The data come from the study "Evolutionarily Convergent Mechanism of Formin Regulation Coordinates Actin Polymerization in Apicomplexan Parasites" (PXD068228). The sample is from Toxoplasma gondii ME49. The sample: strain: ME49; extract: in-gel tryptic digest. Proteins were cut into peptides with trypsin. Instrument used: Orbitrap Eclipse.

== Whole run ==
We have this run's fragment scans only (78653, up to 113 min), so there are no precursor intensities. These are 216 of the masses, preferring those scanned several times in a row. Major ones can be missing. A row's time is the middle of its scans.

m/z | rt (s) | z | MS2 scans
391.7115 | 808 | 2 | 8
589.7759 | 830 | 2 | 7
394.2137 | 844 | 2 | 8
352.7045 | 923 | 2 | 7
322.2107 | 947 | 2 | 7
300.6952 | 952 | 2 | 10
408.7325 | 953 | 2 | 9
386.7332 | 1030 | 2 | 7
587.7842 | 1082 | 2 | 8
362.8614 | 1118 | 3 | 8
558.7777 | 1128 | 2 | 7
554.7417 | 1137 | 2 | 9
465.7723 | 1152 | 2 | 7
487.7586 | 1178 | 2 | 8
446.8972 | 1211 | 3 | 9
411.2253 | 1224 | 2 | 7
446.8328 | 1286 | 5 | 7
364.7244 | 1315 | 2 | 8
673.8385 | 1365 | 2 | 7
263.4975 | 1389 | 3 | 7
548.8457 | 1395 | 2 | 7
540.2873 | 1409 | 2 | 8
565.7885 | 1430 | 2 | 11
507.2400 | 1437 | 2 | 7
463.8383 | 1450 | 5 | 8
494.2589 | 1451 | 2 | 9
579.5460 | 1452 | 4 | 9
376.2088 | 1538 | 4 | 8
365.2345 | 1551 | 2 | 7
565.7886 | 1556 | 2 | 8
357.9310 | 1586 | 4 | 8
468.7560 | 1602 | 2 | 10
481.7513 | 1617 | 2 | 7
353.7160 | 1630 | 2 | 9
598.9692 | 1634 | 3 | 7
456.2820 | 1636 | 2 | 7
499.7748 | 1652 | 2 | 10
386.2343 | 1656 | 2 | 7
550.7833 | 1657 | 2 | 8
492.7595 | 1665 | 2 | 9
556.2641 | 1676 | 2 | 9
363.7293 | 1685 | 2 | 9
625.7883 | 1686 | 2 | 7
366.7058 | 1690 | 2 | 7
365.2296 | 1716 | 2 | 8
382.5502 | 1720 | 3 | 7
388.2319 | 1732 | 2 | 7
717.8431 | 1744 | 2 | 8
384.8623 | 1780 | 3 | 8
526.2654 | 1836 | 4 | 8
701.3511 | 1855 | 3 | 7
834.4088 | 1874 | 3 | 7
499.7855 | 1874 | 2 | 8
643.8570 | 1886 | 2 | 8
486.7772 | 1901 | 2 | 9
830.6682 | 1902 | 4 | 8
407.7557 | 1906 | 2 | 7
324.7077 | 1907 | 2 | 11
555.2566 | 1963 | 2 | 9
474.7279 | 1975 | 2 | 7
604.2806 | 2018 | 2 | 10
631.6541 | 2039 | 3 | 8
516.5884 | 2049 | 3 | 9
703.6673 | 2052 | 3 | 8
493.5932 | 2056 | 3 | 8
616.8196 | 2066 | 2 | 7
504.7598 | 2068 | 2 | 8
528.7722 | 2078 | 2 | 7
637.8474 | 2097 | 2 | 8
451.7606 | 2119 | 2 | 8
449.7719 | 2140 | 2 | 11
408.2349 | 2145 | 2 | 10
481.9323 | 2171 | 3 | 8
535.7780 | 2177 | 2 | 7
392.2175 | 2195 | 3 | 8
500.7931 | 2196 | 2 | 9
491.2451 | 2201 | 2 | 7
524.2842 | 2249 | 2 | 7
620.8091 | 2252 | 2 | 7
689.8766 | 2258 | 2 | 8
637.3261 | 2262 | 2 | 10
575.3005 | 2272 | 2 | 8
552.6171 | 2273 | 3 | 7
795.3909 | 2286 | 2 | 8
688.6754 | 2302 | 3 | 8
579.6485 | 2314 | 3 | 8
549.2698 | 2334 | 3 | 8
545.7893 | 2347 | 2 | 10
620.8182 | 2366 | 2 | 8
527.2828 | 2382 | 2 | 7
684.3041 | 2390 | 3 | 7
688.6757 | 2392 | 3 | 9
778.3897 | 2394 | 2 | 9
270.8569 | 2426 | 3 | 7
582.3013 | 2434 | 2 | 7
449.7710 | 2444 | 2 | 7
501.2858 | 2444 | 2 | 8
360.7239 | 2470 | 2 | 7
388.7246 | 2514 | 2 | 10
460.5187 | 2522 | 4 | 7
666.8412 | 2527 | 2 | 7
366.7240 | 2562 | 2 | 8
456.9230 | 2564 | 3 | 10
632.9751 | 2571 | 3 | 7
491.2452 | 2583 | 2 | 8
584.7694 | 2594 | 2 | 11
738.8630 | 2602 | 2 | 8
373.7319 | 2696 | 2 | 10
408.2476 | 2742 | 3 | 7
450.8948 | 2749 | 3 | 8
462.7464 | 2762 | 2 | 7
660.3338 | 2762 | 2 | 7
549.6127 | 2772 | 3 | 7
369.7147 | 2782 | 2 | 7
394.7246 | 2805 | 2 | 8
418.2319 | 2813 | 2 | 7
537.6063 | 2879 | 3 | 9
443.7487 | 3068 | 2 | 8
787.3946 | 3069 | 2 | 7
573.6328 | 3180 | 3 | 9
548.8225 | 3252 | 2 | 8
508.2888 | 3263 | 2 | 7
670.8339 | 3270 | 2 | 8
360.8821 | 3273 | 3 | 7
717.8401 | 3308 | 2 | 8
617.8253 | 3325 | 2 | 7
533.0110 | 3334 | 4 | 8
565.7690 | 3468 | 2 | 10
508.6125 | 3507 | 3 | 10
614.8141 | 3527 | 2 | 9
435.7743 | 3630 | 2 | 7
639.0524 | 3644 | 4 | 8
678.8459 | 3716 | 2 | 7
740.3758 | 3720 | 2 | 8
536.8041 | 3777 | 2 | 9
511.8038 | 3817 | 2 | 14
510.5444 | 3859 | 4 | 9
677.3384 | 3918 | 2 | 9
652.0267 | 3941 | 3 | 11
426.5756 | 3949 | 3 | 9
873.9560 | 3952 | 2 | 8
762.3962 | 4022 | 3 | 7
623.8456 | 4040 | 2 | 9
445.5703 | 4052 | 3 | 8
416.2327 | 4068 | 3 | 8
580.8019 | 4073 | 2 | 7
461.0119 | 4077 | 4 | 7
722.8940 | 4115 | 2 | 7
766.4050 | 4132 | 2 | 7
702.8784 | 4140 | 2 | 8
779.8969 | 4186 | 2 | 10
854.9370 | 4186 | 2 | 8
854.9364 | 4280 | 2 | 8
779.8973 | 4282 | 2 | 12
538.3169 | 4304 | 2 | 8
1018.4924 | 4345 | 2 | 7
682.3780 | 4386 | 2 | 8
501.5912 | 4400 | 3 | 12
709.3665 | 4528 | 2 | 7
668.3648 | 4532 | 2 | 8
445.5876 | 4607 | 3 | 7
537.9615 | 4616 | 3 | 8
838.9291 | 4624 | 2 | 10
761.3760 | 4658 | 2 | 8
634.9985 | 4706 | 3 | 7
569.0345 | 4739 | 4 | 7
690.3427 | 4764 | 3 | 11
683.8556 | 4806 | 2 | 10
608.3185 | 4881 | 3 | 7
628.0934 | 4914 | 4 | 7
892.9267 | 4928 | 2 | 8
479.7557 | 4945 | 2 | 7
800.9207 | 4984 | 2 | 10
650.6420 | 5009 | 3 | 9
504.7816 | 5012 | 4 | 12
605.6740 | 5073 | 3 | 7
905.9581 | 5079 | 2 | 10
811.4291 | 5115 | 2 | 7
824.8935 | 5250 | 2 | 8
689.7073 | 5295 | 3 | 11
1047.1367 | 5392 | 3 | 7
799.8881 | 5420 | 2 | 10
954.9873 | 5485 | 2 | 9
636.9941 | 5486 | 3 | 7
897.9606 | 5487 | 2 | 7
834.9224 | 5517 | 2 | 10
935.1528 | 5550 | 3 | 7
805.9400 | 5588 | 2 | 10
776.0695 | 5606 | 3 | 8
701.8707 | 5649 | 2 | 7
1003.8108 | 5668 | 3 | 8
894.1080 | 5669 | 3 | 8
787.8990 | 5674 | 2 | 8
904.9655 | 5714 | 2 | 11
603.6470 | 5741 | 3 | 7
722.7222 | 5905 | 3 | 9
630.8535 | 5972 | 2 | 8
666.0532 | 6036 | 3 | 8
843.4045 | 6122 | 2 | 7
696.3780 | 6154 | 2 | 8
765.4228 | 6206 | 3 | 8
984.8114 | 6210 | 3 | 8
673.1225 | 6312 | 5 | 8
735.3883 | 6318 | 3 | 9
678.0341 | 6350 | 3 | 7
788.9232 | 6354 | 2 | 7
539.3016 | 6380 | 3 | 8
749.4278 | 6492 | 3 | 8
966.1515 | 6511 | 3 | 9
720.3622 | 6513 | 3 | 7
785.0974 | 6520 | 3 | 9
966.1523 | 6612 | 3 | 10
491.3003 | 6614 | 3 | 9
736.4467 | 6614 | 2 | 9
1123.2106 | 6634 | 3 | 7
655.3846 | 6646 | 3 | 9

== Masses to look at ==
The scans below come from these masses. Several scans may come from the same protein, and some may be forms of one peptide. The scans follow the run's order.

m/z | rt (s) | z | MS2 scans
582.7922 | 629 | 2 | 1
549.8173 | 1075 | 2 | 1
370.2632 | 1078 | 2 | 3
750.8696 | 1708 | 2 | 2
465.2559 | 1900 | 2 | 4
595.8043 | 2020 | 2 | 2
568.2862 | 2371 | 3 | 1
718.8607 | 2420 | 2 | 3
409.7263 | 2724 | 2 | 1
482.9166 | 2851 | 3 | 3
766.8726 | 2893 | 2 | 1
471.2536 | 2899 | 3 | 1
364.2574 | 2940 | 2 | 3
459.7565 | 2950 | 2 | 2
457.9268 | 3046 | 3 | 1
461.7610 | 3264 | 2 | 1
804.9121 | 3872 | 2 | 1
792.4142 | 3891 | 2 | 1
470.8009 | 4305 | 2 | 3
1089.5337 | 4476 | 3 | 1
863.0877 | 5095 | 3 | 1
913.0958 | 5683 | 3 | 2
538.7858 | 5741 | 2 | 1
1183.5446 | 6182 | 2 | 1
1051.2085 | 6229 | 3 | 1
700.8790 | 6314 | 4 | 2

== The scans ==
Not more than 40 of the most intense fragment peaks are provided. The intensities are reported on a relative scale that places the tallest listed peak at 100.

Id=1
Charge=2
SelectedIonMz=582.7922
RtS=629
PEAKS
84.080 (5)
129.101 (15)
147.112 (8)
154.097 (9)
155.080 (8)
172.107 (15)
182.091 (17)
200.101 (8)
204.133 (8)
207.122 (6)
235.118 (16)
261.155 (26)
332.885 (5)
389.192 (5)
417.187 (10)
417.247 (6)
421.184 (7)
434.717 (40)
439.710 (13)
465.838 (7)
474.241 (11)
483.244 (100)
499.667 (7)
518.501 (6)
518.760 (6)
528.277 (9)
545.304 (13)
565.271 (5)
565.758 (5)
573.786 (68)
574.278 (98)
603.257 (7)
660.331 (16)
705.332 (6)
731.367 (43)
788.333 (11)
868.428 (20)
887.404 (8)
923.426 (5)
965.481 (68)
Fragment assignments: 147.112 (y1+ +K), 204.133 (y2+ +G), 261.155 (y3+ +G), 417.247 (y5+ +GV), 545.304 (y6+ +Q), 660.331 (y7+ +D), 731.367 (y8+ +A), 868.428 (y9+ +H), 434.717 (y9++), 965.481 (y10+ +P), 483.244 (y10++), 518.760 (y11++ +A), 200.101 (b2+ +QA), 129.101 (y1-H2O+), 528.277 (y6-NH3+), 474.241 (y10-H2O++), 182.091 (b2-H2O+), 417.187 (b4-NH3+), 603.257 (b6-NH3+), 788.333 (b8-NH3+), 887.404 (b9-NH3+), 172.107 (a2+), 573.786 (precursor-H2O++), 574.278 (precursor-NH3++), 207.122 (internal PH-CO), 235.118 (internal PH), 421.184 (internal PHAD), 84.080 (K-NH3 immonium)
Best match: QAPHADQGVGGK (confidence 0.99)

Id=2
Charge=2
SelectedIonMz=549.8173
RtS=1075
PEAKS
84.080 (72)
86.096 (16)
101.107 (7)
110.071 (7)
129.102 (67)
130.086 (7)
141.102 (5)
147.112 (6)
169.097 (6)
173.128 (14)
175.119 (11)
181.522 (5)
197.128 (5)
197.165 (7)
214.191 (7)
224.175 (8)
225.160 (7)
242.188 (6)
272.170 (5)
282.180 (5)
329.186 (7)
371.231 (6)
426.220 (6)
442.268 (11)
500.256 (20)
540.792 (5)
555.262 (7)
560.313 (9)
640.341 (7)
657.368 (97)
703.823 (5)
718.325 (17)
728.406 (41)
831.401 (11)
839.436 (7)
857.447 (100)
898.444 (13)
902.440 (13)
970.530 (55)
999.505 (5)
Fragment assignments: 175.119 (y1+ +R), 560.313 (y5+), 657.368 (y6+ +P), 329.186 (y6++), 728.406 (y7+ +A), 857.447 (y8+ +E), 970.530 (y9+ +L), 242.188 (b2+ +KL), 371.231 (b3+ +E), 442.268 (b4+ +A), 640.341 (y6-NH3+), 839.436 (y8-H2O+), 224.175 (b2-H2O+), 225.160 (b2-NH3+), 101.107 (a1+), 214.191 (a2+), 141.102 (internal AP-CO), 169.097 (internal AP), 84.080 (K-NH3 immonium), 86.096 (L/I immonium)
Best match: KLEAPGVTQR (confidence 0.99)

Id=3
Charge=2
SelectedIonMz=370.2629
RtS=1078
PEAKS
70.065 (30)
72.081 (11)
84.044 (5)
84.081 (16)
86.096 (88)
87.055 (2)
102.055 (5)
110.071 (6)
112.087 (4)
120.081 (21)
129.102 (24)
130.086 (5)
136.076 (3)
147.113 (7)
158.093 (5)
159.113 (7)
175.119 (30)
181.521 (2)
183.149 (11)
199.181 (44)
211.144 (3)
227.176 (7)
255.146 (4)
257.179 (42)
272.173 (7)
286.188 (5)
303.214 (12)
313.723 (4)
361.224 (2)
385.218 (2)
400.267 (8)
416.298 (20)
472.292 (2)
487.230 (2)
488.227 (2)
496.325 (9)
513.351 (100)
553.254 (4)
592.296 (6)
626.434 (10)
Fragment assignments: no assignments
Best match: unknown

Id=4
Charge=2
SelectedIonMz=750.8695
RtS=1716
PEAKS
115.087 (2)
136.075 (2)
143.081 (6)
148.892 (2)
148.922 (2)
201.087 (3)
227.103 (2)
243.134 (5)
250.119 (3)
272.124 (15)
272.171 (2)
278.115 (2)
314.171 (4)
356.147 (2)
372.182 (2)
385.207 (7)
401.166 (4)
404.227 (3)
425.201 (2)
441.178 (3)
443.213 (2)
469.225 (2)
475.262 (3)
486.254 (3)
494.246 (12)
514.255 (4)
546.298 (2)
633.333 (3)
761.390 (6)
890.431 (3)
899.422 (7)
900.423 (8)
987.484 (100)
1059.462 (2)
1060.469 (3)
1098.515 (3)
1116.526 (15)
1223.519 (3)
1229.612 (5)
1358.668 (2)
Fragment assignments: 404.227 (y4+), 475.262 (y5+ +A), 546.298 (y6+ +A), 633.333 (y7+ +S), 761.390 (y8+ +Q), 890.431 (y9+ +E), 987.484 (y10+ +P), 494.246 (y10++), 1116.526 (y11+ +E), 1229.612 (y12+ +L), 143.081 (b2+ +AA), 272.124 (b3+ +E), 385.207 (b4+ +L), 514.255 (b5+ +E), 1098.515 (y11-H2O+), 115.087 (a2+), 486.254 (a5+), 201.087 (internal AE), 227.103 (internal EP), 243.134 (internal EL), 314.171 (internal AEL), 356.147 (internal EPE), 443.213 (internal AELE)
Best match: AAELEPEQSAAATGR (confidence 0.99)

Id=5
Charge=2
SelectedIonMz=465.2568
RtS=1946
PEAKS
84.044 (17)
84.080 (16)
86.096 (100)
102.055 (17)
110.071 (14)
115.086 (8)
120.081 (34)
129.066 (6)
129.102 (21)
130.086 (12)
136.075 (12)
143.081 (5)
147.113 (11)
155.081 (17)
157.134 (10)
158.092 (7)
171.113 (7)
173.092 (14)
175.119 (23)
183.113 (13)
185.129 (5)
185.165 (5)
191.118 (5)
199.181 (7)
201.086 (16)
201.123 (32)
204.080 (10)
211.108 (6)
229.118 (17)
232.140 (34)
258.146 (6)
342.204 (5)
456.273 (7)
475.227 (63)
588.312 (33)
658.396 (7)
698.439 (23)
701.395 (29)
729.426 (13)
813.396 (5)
Fragment assignments: 175.119 (y1+ +R), 232.140 (y2+ +G), 475.227 (y5+ +GAD), 588.312 (y6+ +L), 701.395 (y7+ +L), 229.118 (b2+ +EV), 342.204 (b3+ +L), 158.092 (y1-NH3+), 211.108 (b2-H2O+), 102.055 (a1+), 201.123 (a2+), 129.066 (internal GA), 171.113 (internal LG), 84.044 (E-H2O immonium), 86.096 (L/I immonium)
Best match: EVLLGADGR (confidence 0.99)

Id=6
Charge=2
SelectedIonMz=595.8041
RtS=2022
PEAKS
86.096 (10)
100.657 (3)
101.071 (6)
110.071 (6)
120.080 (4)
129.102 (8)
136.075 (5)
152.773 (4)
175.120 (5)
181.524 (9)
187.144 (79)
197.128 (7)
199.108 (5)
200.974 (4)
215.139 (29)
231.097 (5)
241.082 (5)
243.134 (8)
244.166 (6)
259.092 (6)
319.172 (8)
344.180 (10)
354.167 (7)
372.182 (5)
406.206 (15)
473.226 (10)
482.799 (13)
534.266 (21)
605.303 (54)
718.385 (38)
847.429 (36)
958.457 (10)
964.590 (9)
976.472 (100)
Fragment assignments: 175.120 (y1+ +R), 319.172 (y3+ +GS), 406.206 (y4+ +S), 534.266 (y5+ +Q), 605.303 (y6+ +A), 718.385 (y7+ +L), 847.429 (y8+ +E), 976.472 (y9+ +E), 215.139 (b2+ +TL), 344.180 (b3+ +E), 473.226 (b4+ +E), 958.457 (y9-H2O+), 197.128 (b2-H2O+), 187.144 (a2+), 231.097 (internal EE-CO), 241.082 (internal EE-H2O), 243.134 (internal LE), 259.092 (internal EE), 86.096 (L/I immonium), 101.071 (Q immonium)
Best match: TLEELAQSGSR (confidence 0.99)

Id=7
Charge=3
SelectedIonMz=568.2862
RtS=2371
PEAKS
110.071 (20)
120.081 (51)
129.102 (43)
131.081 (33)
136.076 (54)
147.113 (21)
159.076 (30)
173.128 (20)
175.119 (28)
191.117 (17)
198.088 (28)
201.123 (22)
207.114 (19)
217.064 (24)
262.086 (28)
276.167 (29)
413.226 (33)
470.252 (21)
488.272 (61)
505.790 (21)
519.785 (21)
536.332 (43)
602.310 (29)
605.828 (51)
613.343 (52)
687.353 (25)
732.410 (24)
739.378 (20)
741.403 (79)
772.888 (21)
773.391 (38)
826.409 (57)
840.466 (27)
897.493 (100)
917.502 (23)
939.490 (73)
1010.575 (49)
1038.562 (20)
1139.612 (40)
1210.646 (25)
Fragment assignments: 175.119 (y1+ +R), 276.167 (y2+ +T), 413.226 (y3+ +H), 207.114 (y3++), 613.343 (y5+ +SI), 741.403 (y6+ +Q), 840.466 (y7+ +V), 897.493 (y8+ +G), 1010.575 (y9+ +L), 505.790 (y9++), 262.086 (b2+ +M[Oxidation]N), 198.088 (b2-CH4SO+), 110.071 (H immonium)
Best match: M[Oxidation]NSSASVLGVQSIHTR (confidence 0.90)

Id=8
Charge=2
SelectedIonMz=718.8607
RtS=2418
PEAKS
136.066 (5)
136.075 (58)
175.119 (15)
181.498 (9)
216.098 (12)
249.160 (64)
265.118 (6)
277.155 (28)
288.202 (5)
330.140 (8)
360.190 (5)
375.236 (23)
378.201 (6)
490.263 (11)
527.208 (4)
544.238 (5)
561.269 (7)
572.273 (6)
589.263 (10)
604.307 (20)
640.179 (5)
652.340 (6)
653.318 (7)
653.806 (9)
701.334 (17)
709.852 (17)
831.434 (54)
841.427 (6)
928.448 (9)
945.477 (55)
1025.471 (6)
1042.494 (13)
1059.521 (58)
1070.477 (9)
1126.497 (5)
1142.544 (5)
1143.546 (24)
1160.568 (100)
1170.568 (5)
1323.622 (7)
Fragment assignments: 175.119 (y1+ +R), 288.202 (y2+ +I), 375.236 (y3+ +S), 490.263 (y4+ +D), 604.307 (y5+ +N), 831.434 (y7+ +LN), 945.477 (y8+ +N), 1059.521 (y9+ +N), 1160.568 (y10+ +T), 1323.622 (y11+ +Y), 277.155 (b2+ +LY), 378.201 (b3+ +T), 928.448 (y8-NH3+), 1042.494 (y9-NH3+), 1143.546 (y10-NH3+), 572.273 (y10-NH3++), 653.318 (y11-H2O++), 653.806 (y11-NH3++), 360.190 (b3-H2O+), 589.263 (b5-NH3+), 249.160 (a2+), 709.852 (precursor-H2O++), 216.098 (internal TN), 265.118 (internal YT), 330.140 (internal TNN), 136.075 (Y immonium)
Best match: LYTNNLNNDSIR (confidence 0.99)

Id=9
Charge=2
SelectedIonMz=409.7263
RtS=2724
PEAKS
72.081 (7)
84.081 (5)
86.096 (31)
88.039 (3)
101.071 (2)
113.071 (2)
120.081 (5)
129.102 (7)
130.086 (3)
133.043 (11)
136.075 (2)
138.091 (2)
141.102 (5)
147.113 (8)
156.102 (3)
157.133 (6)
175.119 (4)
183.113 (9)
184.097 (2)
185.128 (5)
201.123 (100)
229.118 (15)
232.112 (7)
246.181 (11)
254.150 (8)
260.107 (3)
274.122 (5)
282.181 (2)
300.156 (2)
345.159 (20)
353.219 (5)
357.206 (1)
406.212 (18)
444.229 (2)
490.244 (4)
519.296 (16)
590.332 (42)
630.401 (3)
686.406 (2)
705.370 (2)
Fragment assignments: 147.113 (y1+ +K), 246.181 (y2+ +V), 406.212 (y3+ +C[Carbamidomethyl]), 519.296 (y4+ +L), 590.332 (y5+ +A), 229.118 (b2+ +DL), 300.156 (b3+ +A), 129.102 (y1-H2O+), 130.086 (y1-NH3+), 88.039 (a1+), 201.123 (a2+), 157.133 (internal LA-CO), 185.128 (internal LA), 232.112 (internal C[Carbamidomethyl]V-CO), 260.107 (internal C[Carbamidomethyl]V), 274.122 (internal LC[Carbamidomethyl]), 345.159 (internal ALC[Carbamidomethyl]), 444.229 (internal ALC[Carbamidomethyl]V), 72.081 (V immonium), 84.081 (K-NH3 immonium), 86.096 (L/I immonium), 133.043 (C(cam) immonium)
Best match: DLALC[Carbamidomethyl]VK (confidence 0.99)

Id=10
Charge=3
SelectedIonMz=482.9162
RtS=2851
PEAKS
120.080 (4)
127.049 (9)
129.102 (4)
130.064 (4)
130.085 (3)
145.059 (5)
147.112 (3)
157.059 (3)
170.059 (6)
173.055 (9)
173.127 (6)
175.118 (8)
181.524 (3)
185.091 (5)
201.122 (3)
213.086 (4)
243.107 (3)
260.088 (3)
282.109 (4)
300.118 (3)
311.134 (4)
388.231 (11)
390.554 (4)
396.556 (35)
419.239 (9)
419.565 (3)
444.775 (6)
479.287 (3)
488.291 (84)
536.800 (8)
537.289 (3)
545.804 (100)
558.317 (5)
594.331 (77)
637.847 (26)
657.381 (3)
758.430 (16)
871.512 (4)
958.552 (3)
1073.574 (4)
Fragment assignments: 175.118 (y1+ +R), 419.239 (y3+ +PF), 388.231 (y6++ +TVR), 444.775 (y7++ +I), 488.291 (y8++ +S), 545.804 (y9++ +D), 594.331 (y10++ +P), 396.556 (y10+++), 637.847 (y11++ +S), 173.055 (b2+ +GD), 260.088 (b3+ +S), 558.317 (y4-NH3+), 657.381 (y5-NH3+), 758.430 (y6-NH3+), 871.512 (y7-NH3+), 958.552 (y8-NH3+), 479.287 (y8-H2O++), 1073.574 (y9-NH3+), 536.800 (y9-H2O++), 537.289 (y9-NH3++), 145.059 (a2+), 173.127 (internal SI-CO), 185.091 (internal SP), 201.122 (internal SI), 213.086 (internal PD), 282.109 (internal DSP-H2O), 300.118 (internal DSP), 120.080 (F immonium)
Best match: GDSPDSITVRPFR (confidence 0.99)

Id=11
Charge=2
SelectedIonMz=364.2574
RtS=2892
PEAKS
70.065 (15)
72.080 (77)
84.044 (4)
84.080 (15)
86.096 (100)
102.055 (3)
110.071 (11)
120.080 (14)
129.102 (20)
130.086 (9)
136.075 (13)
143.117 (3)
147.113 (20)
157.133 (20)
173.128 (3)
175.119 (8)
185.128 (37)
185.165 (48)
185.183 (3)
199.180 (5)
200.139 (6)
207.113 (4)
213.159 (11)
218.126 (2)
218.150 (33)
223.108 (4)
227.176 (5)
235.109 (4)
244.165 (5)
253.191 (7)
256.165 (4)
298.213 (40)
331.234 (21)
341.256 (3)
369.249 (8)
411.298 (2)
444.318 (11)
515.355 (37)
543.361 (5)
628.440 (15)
Fragment assignments: 147.113 (y1+ +K), 218.150 (y2+ +A), 331.234 (y3+ +L), 444.318 (y4+ +L), 515.355 (y5+ +A), 628.440 (y6+ +L), 213.159 (b2+ +VL), 129.102 (y1-H2O+), 130.086 (y1-NH3+), 200.139 (y2-H2O+), 185.165 (a2+), 157.133 (internal LA-CO), 185.128 (internal LA), 199.180 (internal LL-CO), 227.176 (internal LL), 298.213 (internal LAL), 369.249 (internal ALLA), 411.298 (internal LALL), 72.080 (V immonium), 84.080 (K-NH3 immonium), 86.096 (L/I immonium)
Best match: VLALLAK (confidence 0.99)

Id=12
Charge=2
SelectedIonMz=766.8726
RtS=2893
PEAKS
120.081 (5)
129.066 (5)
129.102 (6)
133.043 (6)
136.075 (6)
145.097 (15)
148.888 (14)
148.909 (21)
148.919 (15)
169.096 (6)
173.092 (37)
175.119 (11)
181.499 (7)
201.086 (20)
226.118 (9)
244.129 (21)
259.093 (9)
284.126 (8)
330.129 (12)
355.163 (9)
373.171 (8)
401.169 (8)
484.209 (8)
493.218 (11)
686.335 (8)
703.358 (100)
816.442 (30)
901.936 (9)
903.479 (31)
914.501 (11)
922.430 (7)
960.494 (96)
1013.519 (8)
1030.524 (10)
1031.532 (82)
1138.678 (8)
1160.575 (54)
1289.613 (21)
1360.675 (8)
Fragment assignments: 175.119 (y1+ +R), 493.218 (y4+ +C[Carbamidomethyl]AS), 703.358 (y6+ +PL), 816.442 (y7+ +L), 903.479 (y8+ +S), 960.494 (y9+ +G), 1031.532 (y10+ +A), 1160.575 (y11+ +E), 1289.613 (y12+ +E), 173.092 (b2+ +TA), 244.129 (b3+ +A), 373.171 (b4+ +E), 686.335 (y6-NH3+), 1013.519 (y10-H2O+), 226.118 (b3-H2O+), 355.163 (b4-H2O+), 484.209 (b5-H2O+), 145.097 (a2+), 129.066 (internal AG), 201.086 (internal AE), 259.093 (internal EE), 330.129 (internal AEE), 401.169 (internal AAEE), 133.043 (C(cam) immonium)
Best match: TAAEEAGSLPLC[Carbamidomethyl]ASR (confidence 0.99)

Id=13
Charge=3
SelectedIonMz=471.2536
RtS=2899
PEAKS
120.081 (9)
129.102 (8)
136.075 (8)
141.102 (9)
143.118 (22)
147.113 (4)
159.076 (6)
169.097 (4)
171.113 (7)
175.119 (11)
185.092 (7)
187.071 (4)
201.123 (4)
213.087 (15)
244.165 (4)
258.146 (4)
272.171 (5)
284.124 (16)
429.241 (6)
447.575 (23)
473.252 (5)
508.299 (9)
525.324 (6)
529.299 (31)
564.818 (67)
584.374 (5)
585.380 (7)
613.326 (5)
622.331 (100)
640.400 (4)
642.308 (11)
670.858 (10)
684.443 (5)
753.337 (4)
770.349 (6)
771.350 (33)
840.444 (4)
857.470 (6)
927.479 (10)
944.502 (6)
Fragment assignments: 175.119 (y1+ +R), 272.171 (y2+ +P), 525.324 (y4+ +PR), 857.470 (y7+ +ANF), 429.241 (y7++), 944.502 (y8+ +S), 529.299 (y9++ +L), 564.818 (y10++ +A), 622.331 (y11++ +D), 670.858 (y12++ +P), 447.575 (y12+++), 169.097 (b2+ +AP), 284.124 (b3+ +D), 508.299 (y4-NH3+), 840.444 (y7-NH3+), 927.479 (y8-NH3+), 613.326 (y11-H2O++), 141.102 (a2+), 159.076 (internal SA), 185.092 (internal PD-CO), 187.071 (internal DA), 201.123 (internal LS), 213.087 (internal PD), 120.081 (F immonium)
Best match: APDALSANFPRPR (confidence 0.99)

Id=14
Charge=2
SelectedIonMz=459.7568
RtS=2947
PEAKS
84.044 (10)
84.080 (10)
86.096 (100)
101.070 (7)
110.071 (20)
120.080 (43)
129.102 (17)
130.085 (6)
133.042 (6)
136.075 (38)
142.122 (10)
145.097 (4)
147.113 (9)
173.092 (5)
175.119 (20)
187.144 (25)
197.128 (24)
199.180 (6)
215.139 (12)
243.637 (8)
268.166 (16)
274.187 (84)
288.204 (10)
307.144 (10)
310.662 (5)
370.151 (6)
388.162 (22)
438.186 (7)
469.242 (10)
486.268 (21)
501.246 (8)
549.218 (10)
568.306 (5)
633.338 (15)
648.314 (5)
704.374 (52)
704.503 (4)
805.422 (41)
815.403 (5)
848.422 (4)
Fragment assignments: 175.119 (y1+ +R), 274.187 (y2+ +V), 486.268 (y4+ +PD), 243.637 (y4++), 633.338 (y5+ +F), 704.374 (y6+ +A), 805.422 (y7+ +T), 215.139 (b2+ +IT), 469.242 (y4-NH3+), 197.128 (b2-H2O+), 268.166 (b3-H2O+), 187.144 (a2+), 145.097 (internal TA-CO), 173.092 (internal TA), 86.096 (L/I immonium), 120.080 (F immonium)
Best match: ITAFPDVR (confidence 0.99)
Looks chimeric with: SYHIFYQMC[Carbamidomethyl]K (3+, m/z 459.54): 147.113 (y1+), 307.144 (y2+), 388.162 (b3+), 438.186 (y3+), 501.246 (b4+), 648.314 (b5+)

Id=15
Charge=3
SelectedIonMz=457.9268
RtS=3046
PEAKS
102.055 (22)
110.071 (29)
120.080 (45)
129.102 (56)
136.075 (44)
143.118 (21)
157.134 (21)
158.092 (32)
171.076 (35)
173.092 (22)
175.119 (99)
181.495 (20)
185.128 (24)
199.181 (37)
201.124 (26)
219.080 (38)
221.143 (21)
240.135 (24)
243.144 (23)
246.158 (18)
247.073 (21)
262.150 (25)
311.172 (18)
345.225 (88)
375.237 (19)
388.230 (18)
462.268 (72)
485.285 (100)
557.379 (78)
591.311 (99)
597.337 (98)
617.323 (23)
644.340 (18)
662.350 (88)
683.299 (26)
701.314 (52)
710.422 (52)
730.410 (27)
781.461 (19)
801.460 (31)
Fragment assignments: 175.119 (y1+ +R), 262.150 (y2+ +S), 375.237 (y3+ +L), 462.268 (y4+ +S), 591.311 (y5+ +E), 662.350 (y6+ +A), 597.337 (b7+), 710.422 (b8+ +L), 781.461 (b9+ +A), 158.092 (y1-NH3+), 644.340 (y6-H2O+), 102.055 (E immonium)
Best match: KGVSPAGLAESLSR (confidence 0.99)

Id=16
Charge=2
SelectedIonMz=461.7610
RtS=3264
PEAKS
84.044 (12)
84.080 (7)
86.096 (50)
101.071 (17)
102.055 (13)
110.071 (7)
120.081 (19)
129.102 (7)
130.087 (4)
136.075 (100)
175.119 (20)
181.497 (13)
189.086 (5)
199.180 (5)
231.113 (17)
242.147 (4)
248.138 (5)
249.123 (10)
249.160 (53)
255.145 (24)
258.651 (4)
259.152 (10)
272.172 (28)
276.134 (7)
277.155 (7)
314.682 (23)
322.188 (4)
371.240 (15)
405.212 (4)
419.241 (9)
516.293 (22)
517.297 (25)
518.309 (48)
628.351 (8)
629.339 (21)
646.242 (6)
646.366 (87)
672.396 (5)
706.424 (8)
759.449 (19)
Fragment assignments: 175.119 (y1+ +R), 272.172 (y2+ +P), 371.240 (y3+ +V), 518.309 (y4+ +F), 646.366 (y5+ +Q), 759.449 (y6+ +L), 277.155 (b2+ +YL), 405.212 (b3+ +Q), 255.145 (y2-NH3+), 629.339 (y5-NH3+), 249.160 (a2+), 248.138 (internal QF-CO), 276.134 (internal QF), 84.044 (Q-NH3 immonium), 86.096 (L/I immonium), 101.071 (Q immonium), 120.081 (F immonium), 136.075 (Y immonium)
Best match: YLQFVPR (confidence 0.99)

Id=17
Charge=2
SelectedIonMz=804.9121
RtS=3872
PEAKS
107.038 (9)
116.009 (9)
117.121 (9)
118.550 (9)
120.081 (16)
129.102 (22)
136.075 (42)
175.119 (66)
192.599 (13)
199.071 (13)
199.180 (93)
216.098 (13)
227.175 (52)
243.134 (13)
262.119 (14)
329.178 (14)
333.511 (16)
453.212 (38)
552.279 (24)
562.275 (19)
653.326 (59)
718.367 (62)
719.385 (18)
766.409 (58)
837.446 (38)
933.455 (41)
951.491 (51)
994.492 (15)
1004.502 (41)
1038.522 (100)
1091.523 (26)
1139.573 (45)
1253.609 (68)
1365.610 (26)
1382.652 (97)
Fragment assignments: 175.119 (y1+ +R), 453.212 (y3+ +YD), 552.279 (y4+ +V), 653.326 (y5+ +T), 766.409 (y6+ +L), 837.446 (y7+ +A), 951.491 (y8+ +N), 1038.522 (y9+ +S), 1139.573 (y10+ +T), 1253.609 (y11+ +N), 1382.652 (y12+ +E), 227.175 (b2+ +LL), 199.180 (a2+), 216.098 (internal NT), 243.134 (internal LE), 136.075 (Y immonium)
Best match: LLENTSNALTVYDR (confidence 0.99)

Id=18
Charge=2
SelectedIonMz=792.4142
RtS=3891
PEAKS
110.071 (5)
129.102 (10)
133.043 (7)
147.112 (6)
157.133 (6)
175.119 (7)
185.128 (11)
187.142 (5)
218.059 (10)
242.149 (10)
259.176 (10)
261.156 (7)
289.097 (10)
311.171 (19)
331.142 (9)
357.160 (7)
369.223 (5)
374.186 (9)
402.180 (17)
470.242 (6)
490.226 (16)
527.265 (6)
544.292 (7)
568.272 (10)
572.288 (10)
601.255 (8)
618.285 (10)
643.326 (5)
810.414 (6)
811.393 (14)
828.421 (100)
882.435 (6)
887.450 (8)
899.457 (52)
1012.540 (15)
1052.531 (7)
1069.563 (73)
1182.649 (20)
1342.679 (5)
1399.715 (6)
Fragment assignments: 147.112 (y1+ +K), 261.156 (y2+ +N), 490.226 (y4+ +ND), 618.285 (y5+ +Q), 828.421 (y7+ +PL), 899.457 (y8+ +A), 1012.540 (y9+ +L), 1069.563 (y10+ +G), 1182.649 (y11+ +I), 1342.679 (y12+ +C[Carbamidomethyl]), 185.128 (b2+ +LA), 242.149 (b3+ +G), 402.180 (b4+ +C[Carbamidomethyl]), 572.288 (b6+ +IG), 129.102 (y1-H2O+), 601.255 (y5-NH3+), 810.414 (y7-H2O+), 811.393 (y7-NH3+), 882.435 (y8-NH3+), 1052.531 (y10-NH3+), 157.133 (a2+), 374.186 (a4+), 544.292 (a6+), 218.059 (internal GC[Carbamidomethyl]), 289.097 (internal AGC[Carbamidomethyl]), 331.142 (internal GC[Carbamidomethyl]I), 568.272 (internal PLQND), 133.043 (C(cam) immonium)
Best match: LAGC[Carbamidomethyl]IGLAPLQNDNK (confidence 0.99)

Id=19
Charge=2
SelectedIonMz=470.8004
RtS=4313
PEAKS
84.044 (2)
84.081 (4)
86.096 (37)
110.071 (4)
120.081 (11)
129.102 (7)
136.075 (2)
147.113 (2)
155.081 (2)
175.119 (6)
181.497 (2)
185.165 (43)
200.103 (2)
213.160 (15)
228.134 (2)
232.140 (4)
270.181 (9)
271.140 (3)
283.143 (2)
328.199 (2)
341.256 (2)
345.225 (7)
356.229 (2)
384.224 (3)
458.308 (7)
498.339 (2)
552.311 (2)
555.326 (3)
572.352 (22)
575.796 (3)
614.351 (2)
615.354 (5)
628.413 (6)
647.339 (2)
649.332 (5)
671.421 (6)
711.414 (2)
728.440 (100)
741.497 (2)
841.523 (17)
Fragment assignments: 175.119 (y1+ +R), 232.140 (y2+ +G), 345.225 (y3+ +L), 458.308 (y4+ +I), 572.352 (y5+ +N), 671.421 (y6+ +V), 728.440 (y7+ +G), 841.523 (y8+ +L), 213.160 (b2+ +VL), 270.181 (b3+ +G), 328.199 (y3-NH3+), 555.326 (y5-NH3+), 711.414 (y7-NH3+), 185.165 (a2+), 228.134 (internal NI), 271.140 (internal GVN), 384.224 (internal LGVN), 86.096 (L/I immonium)
Best match: VLGVNILGR (confidence 0.99)

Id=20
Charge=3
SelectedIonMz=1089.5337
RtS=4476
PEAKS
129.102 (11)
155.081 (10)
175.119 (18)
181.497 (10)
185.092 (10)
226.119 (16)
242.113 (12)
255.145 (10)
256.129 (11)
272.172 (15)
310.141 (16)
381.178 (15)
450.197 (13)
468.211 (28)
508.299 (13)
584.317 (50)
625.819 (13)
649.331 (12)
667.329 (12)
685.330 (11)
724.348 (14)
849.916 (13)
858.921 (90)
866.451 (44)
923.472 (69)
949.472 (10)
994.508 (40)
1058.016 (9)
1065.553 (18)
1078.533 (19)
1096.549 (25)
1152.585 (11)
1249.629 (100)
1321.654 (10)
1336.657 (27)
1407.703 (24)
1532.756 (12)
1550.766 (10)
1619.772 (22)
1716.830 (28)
Fragment assignments: 175.119 (y1+ +R), 272.172 (y2+ +P), 584.317 (y6+), 866.451 (y10+), 923.472 (y11+ +G), 994.508 (y12+ +A), 1065.553 (y13+ +A), 1152.585 (y14+ +S), 1249.629 (y15+ +P), 1336.657 (y16+ +S), 1407.703 (y17+ +A), 1619.772 (y19+ +PD), 1716.830 (y20+ +P), 858.921 (y20++), 242.113 (b3+ +SGP), 949.472 (b11+), 1096.549 (b12+ +F), 1321.654 (b15+ +PGA), 1550.766 (b18+ +AAS), 255.145 (y2-NH3+), 849.916 (y20-H2O++), 649.331 (b8-H2O+), 1078.533 (b12-H2O+), 1532.756 (b18-H2O+), 155.081 (internal GP), 185.092 (internal SP), 226.119 (internal PQ), 256.129 (internal PGT), 310.141 (internal PPD), 381.178 (internal PPDA), 468.211 (internal PPDAS)
Best match: SGPLGPGTGPQFPGAAASPPDASPSAAGPGGAPGGTPR (confidence 0.90)

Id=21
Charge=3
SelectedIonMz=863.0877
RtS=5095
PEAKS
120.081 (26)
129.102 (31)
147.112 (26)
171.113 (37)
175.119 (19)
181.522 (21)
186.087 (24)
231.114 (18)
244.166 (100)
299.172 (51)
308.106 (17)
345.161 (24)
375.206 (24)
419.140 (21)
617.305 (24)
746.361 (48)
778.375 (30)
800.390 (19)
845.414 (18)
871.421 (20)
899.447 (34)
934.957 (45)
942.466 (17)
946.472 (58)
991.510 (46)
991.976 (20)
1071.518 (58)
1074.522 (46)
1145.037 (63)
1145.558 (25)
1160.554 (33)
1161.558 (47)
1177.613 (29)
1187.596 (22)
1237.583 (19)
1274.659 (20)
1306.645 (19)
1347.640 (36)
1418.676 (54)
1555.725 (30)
Fragment assignments: 147.112 (y1+ +K), 244.166 (y2+ +P), 375.206 (y3+ +M), 617.305 (y6+ +NGA), 746.361 (y7+ +E), 845.414 (y8+ +V), 946.472 (y9+ +T), 1074.522 (y10+ +Q), 1187.596 (y11+ +I), 1347.640 (y12+ +C[Carbamidomethyl]), 1418.676 (y13+ +A), 1555.725 (y14+ +H), 778.375 (y14++), 899.447 (y16++ +LE), 934.957 (y17++ +A), 991.510 (y18++ +L), 1145.037 (y20++ +FC[Carbamidomethyl]), 1237.583 (y22++ +GQ), 171.113 (b2+ +LG), 299.172 (b3+ +Q), 1071.518 (b19++), 129.102 (y1-H2O+), 186.087 (internal GQ), 308.106 (internal FC[Carbamidomethyl]), 345.161 (internal C[Carbamidomethyl]LA), 120.081 (F immonium)
Best match: LGQFC[Carbamidomethyl]LALEHAC[Carbamidomethyl]IQTVENGAMPK (confidence 0.99)

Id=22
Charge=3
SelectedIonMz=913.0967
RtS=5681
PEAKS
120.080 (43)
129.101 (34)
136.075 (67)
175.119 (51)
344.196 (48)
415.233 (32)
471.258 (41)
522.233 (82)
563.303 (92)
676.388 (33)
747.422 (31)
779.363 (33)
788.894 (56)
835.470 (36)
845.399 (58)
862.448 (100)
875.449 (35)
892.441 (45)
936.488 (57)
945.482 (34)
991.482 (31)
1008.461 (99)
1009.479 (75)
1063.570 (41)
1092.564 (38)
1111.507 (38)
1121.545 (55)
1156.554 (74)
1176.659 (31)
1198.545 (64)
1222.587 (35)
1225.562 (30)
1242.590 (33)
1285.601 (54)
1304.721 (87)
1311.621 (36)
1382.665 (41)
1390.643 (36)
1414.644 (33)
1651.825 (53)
Fragment assignments: 563.303 (y5+), 676.388 (y6+ +I), 747.422 (y7+ +A), 862.448 (y8+ +D), 1009.479 (y9+ +M[Oxidation]), 1156.554 (y10+ +F), 1285.601 (y11+ +E), 1414.644 (y12+ +E), 471.258 (b5+), 845.399 (b9+), 1008.461 (b10+ +Y), 1121.545 (b11+ +L), 1222.587 (b12+ +T), 129.101 (y1-H2O+), 945.482 (y9-CH4SO+), 991.482 (y9-H2O+), 120.080 (F immonium), 136.075 (Y immonium)
Best match: GADKVTASDYLTTEEFM[Oxidation]DAISDTLK (confidence 0.99)

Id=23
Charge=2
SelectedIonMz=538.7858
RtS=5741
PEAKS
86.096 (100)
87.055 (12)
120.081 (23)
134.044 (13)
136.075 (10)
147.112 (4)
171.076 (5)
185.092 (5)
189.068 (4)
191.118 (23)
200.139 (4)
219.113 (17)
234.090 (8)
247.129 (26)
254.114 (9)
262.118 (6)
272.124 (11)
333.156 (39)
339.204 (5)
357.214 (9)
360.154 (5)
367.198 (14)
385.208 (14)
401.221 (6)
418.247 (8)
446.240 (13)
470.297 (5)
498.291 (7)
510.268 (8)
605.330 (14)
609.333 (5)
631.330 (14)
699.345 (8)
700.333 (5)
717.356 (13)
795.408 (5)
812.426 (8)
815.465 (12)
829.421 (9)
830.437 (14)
Fragment assignments: 134.044 (y1+ +D), 247.129 (y2+ +L), 631.330 (y6+), 219.113 (b2+ +AF), 333.156 (b3+ +N), 446.240 (b4+ +L), 717.356 (b7+ +PSS), 830.437 (b8+ +I), 699.345 (b7-H2O+), 700.333 (b7-NH3+), 812.426 (b8-H2O+), 191.118 (a2+), 418.247 (a4+), 185.092 (internal PS), 254.114 (internal PSS-H2O), 262.118 (internal FN), 272.124 (internal PSS), 385.208 (internal LPSS), 498.291 (internal PSSIL), 86.096 (L/I immonium), 87.055 (N immonium), 120.081 (F immonium)
Best match: AFNLPSSILD (confidence 0.99)

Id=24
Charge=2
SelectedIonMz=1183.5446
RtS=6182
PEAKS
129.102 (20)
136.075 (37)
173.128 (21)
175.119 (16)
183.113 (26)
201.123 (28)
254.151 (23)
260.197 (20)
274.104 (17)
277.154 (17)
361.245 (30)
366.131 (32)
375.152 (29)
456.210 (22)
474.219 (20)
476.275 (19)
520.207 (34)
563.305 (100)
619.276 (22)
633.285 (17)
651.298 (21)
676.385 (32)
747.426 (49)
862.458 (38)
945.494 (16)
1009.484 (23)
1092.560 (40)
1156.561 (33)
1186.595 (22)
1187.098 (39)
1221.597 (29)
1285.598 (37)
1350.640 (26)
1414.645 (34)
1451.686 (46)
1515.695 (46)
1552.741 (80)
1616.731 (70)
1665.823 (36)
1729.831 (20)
Compared with scan 22, this peptide measures about 371.19 Da lighter. Recurring here: that scan's y5+, y6+, y7+, y8+, y9+, y10+, y11+ and y12+.
Fragment assignments: 260.197 (y2+ +LK), 361.245 (y3+ +T), 476.275 (y4+ +D), 563.305 (y5+ +S), 676.385 (y6+ +I), 747.426 (y7+ +A), 862.458 (y8+ +D), 1009.484 (y9+ +M[Oxidation]), 1156.561 (y10+ +F), 1285.598 (y11+ +E), 1414.645 (y12+ +E), 1515.695 (y13+ +T), 1616.731 (y14+ +T), 1729.831 (y15+ +L), 201.123 (b2+ +VT), 474.219 (b5+ +ASD), 129.102 (y1-H2O+), 945.494 (y9-CH4SO+), 1092.560 (y10-CH4SO+), 1221.597 (y11-CH4SO+), 1350.640 (y12-CH4SO+), 1451.686 (y13-CH4SO+), 1552.741 (y14-CH4SO+), 1665.823 (y15-CH4SO+), 183.113 (b2-H2O+), 254.151 (b3-H2O+), 456.210 (b5-H2O+), 619.276 (b6-H2O+), 173.128 (a2+), 274.104 (internal ASD), 277.154 (internal YL), 366.131 (internal SDY), 375.152 (internal TASD), 136.075 (Y immonium)
Best match: VTASDYLTTEEFM[Oxidation]DAISDTLK (confidence 0.90)

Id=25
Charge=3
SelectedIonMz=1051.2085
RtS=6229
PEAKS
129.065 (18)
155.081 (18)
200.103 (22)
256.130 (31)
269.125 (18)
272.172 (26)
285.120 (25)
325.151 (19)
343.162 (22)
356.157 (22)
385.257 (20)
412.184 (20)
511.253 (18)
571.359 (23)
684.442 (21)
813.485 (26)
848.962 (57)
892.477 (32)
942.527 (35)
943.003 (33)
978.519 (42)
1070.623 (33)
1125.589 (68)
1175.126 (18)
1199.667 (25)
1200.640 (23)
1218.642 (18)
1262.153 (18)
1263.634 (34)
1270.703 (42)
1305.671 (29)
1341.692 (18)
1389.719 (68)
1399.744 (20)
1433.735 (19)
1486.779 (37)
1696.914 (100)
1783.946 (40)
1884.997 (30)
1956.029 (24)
Fragment assignments: 1696.914 (y13+), 848.962 (y13++), 1783.946 (y14+ +S), 892.477 (y14++)
Best match: QQQQQSPSGSLQASQQKLLELQQREQR (confidence 0.60); or GAASSPASSSVFFATSPLSEAEKEELSVLPR (confidence 0.05)
More than one peptide fits the precursor and some of the fragments.

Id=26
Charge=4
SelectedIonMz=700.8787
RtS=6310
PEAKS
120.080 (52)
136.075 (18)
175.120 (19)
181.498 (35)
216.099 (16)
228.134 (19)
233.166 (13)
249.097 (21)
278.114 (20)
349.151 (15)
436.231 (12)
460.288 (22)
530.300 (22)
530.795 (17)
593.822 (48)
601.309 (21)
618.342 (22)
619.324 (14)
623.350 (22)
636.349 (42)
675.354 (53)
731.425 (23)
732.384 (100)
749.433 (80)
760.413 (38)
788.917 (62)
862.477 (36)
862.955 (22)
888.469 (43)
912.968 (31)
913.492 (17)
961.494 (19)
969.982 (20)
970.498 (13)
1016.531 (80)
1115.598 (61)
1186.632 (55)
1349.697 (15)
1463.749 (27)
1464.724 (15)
Fragment assignments: 175.120 (y1+ +R), 460.288 (y4+ +SVV), 623.350 (y5+ +Y), 760.413 (y6+ +H), 888.469 (y7+ +Q), 1016.531 (y8+ +Q), 1115.598 (y9+ +V), 1186.632 (y10+ +A), 593.822 (y10++), 1349.697 (y11+ +Y), 675.354 (y11++), 1463.749 (y12+ +N), 788.917 (y13++ +I), 912.968 (y15++ +TF), 436.231 (b4+), 636.349 (b6+ +SL), 749.433 (b7+ +L), 249.097 (b2-NH3+), 618.342 (b6-H2O+), 619.324 (b6-NH3+), 731.425 (b7-H2O+), 530.300 (b10-H2O++), 530.795 (b10-NH3++), 216.099 (internal NT), 228.134 (internal LN), 278.114 (internal NY), 349.151 (internal NYA), 120.080 (F immonium), 136.075 (Y immonium)
Best match: QHIGSLLLNTFINYAVQQHYSVVR (confidence 0.99)

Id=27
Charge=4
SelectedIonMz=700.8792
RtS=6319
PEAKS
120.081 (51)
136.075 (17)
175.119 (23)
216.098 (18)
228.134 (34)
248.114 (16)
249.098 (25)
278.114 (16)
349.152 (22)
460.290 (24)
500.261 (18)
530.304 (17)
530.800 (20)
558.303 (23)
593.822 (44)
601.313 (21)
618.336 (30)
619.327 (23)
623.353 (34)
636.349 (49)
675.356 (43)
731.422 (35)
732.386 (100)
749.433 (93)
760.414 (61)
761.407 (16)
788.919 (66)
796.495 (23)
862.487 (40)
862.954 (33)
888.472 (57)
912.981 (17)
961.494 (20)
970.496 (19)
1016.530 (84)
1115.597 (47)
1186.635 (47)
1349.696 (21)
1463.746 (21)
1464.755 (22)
The same precursor as scan 26 and at about the same time. Shared peaks include that scan's y9+, y10+, y10++, y11+, y11++, y12+, y13++ and y15++.
Fragment assignments: 175.119 (y1+ +R), 460.290 (y4+ +SVV), 623.353 (y5+ +Y), 760.414 (y6+ +H), 888.472 (y7+ +Q), 1016.530 (y8+ +Q), 1115.597 (y9+ +V), 558.303 (y9++), 1186.635 (y10+ +A), 593.822 (y10++), 1349.696 (y11+ +Y), 675.356 (y11++), 1463.746 (y12+ +N), 788.919 (y13++ +I), 912.981 (y15++ +TF), 636.349 (b6+), 749.433 (b7+ +L), 961.494 (y16-NH3++), 248.114 (b2-H2O+), 249.098 (b2-NH3+), 618.336 (b6-H2O+), 619.327 (b6-NH3+), 731.422 (b7-H2O+), 530.304 (b10-H2O++), 530.800 (b10-NH3++), 216.098 (internal NT), 228.134 (internal LN), 278.114 (internal NY), 349.152 (internal NYA), 120.081 (F immonium), 136.075 (Y immonium), 1464.755 (y12+ isotope)
Best match: QHIGSLLLNTFINYAVQQHYSVVR (confidence 0.99)

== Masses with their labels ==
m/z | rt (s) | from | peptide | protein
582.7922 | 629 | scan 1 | QAPHADQGVGGK | isocitrate dehydrogenase (NADP(+)) (S8EUA8)
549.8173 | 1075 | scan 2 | KLEAPGVTQR | Acetyltransferase, GNAT family protein (S8EYH3)
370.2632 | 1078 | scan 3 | unassigned | -
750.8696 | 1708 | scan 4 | AAELEPEQSAAATGR | Acetyltransferase, GNAT family protein (S8EYH3)
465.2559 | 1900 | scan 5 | EVLLGADGR | TAF8
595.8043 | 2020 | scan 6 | TLEELAQSGSR | protein-serine/threonine phosphatase (S8F5Y7)
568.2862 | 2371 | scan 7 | M[Oxidation]NSSASVLGVQSIHTR | Uncharacterized protein (S8GKK4)
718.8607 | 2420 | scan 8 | LYTNNLNNDSIR | Acetyltransferase, GNAT family protein (S8EYH3)
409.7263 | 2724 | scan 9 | DLALC[Carbamidomethyl]VK | isocitrate dehydrogenase (NADP(+)) (S8EUA8)
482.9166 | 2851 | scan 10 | GDSPDSITVRPFR | Acetyltransferase, GNAT family protein (S8EYH3)
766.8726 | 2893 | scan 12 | TAAEEAGSLPLC[Carbamidomethyl]ASR | Acetyltransferase, GNAT family protein (S8EYH3)
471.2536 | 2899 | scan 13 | APDALSANFPRPR | Acetyltransferase, GNAT family protein (S8EYH3)
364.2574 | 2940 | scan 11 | VLALLAK | AP-1 complex subunit gamma (A0A125YFF4)
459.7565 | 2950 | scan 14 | ITAFPDVR | protein-serine/threonine phosphatase (S8F5Y7)
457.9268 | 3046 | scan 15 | KGVSPAGLAESLSR | protein-serine/threonine phosphatase (S8F5Y7)
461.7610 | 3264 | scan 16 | YLQFVPR | protein-serine/threonine phosphatase (S8F5Y7)
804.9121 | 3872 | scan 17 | LLENTSNALTVYDR | Uncharacterized protein (S8GKK4)
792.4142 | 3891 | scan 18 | LAGC[Carbamidomethyl]IGLAPLQNDNK | Acetyltransferase, GNAT family protein (S8EYH3)
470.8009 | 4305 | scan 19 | VLGVNILGR | AP-1 complex subunit gamma (A0A125YFF4)
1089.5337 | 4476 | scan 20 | SGPLGPGTGPQFPGAAASPPDASPSAAGPGGAPGGTPR | TAF8
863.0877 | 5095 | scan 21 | LGQFC[Carbamidomethyl]LALEHAC[Carbamidomethyl]IQTVENGAMPK | isocitrate dehydrogenase (NADP(+)) (S8EUA8)
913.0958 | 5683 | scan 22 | GADKVTASDYLTTEEFM[Oxidation]DAISDTLK | isocitrate dehydrogenase (NADP(+)) (S8EUA8)
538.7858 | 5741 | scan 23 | AFNLPSSILD | Acetyltransferase, GNAT family protein (S8EYH3)
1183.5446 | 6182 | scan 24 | VTASDYLTTEEFM[Oxidation]DAISDTLK | isocitrate dehydrogenase (NADP(+)) (S8EUA8)
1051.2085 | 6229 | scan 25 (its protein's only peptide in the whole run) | QQQQQSPSGSLQASQQKLLELQQREQR (uncertain) | Sec1 family protein (A0A125YMM9), if the peptide is right (rests on one peptide)
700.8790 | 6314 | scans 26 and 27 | QHIGSLLLNTFINYAVQQHYSVVR | Acetyltransferase, GNAT family protein (S8EYH3)

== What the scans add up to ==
- Scans 1, 9, 21, 22 and 24: 5 peptides of isocitrate dehydrogenase (NADP(+)) (TGME49_313140, S8EUA8). These scans cover residues 522-576 and 583-594 of its 621 residues.
- Scans 2, 4, 8, 10, 12, 13, 18, 23, 26 and 27: 9 peptides of Acetyltransferase, GNAT family protein (TGME49_305450, S8EYH3). These scans cover residues 7-21, 140-154, 264-289, 404-418, 434-469, 497-506 and 510-519 of its 519 residues.
- Scans 5 and 20: 2 peptides of Transcription initiation factor TFIID complex subunit TAF8 (TAF8, A0A125YNW1). These scans cover residues 286-294 and 381-418 of its 659 residues.
- Scans 6, 14, 15 and 16: 4 peptides of protein-serine/threonine phosphatase (TGME49_232340, S8F5Y7). These scans cover residues 59-69, 121-134, 211-217 and 419-426 of its 546 residues.
- Scans 7 and 17: 2 peptides of Uncharacterized protein (TGME49_209020, S8GKK4). These scans cover residues 292-307 and 587-600 of its 934 residues.
- Scans 11 and 19: 2 peptides of AP-1 complex subunit gamma (TGME49_313670, A0A125YFF4). These scans cover residues 252-258 and 307-315 of its 1010 residues.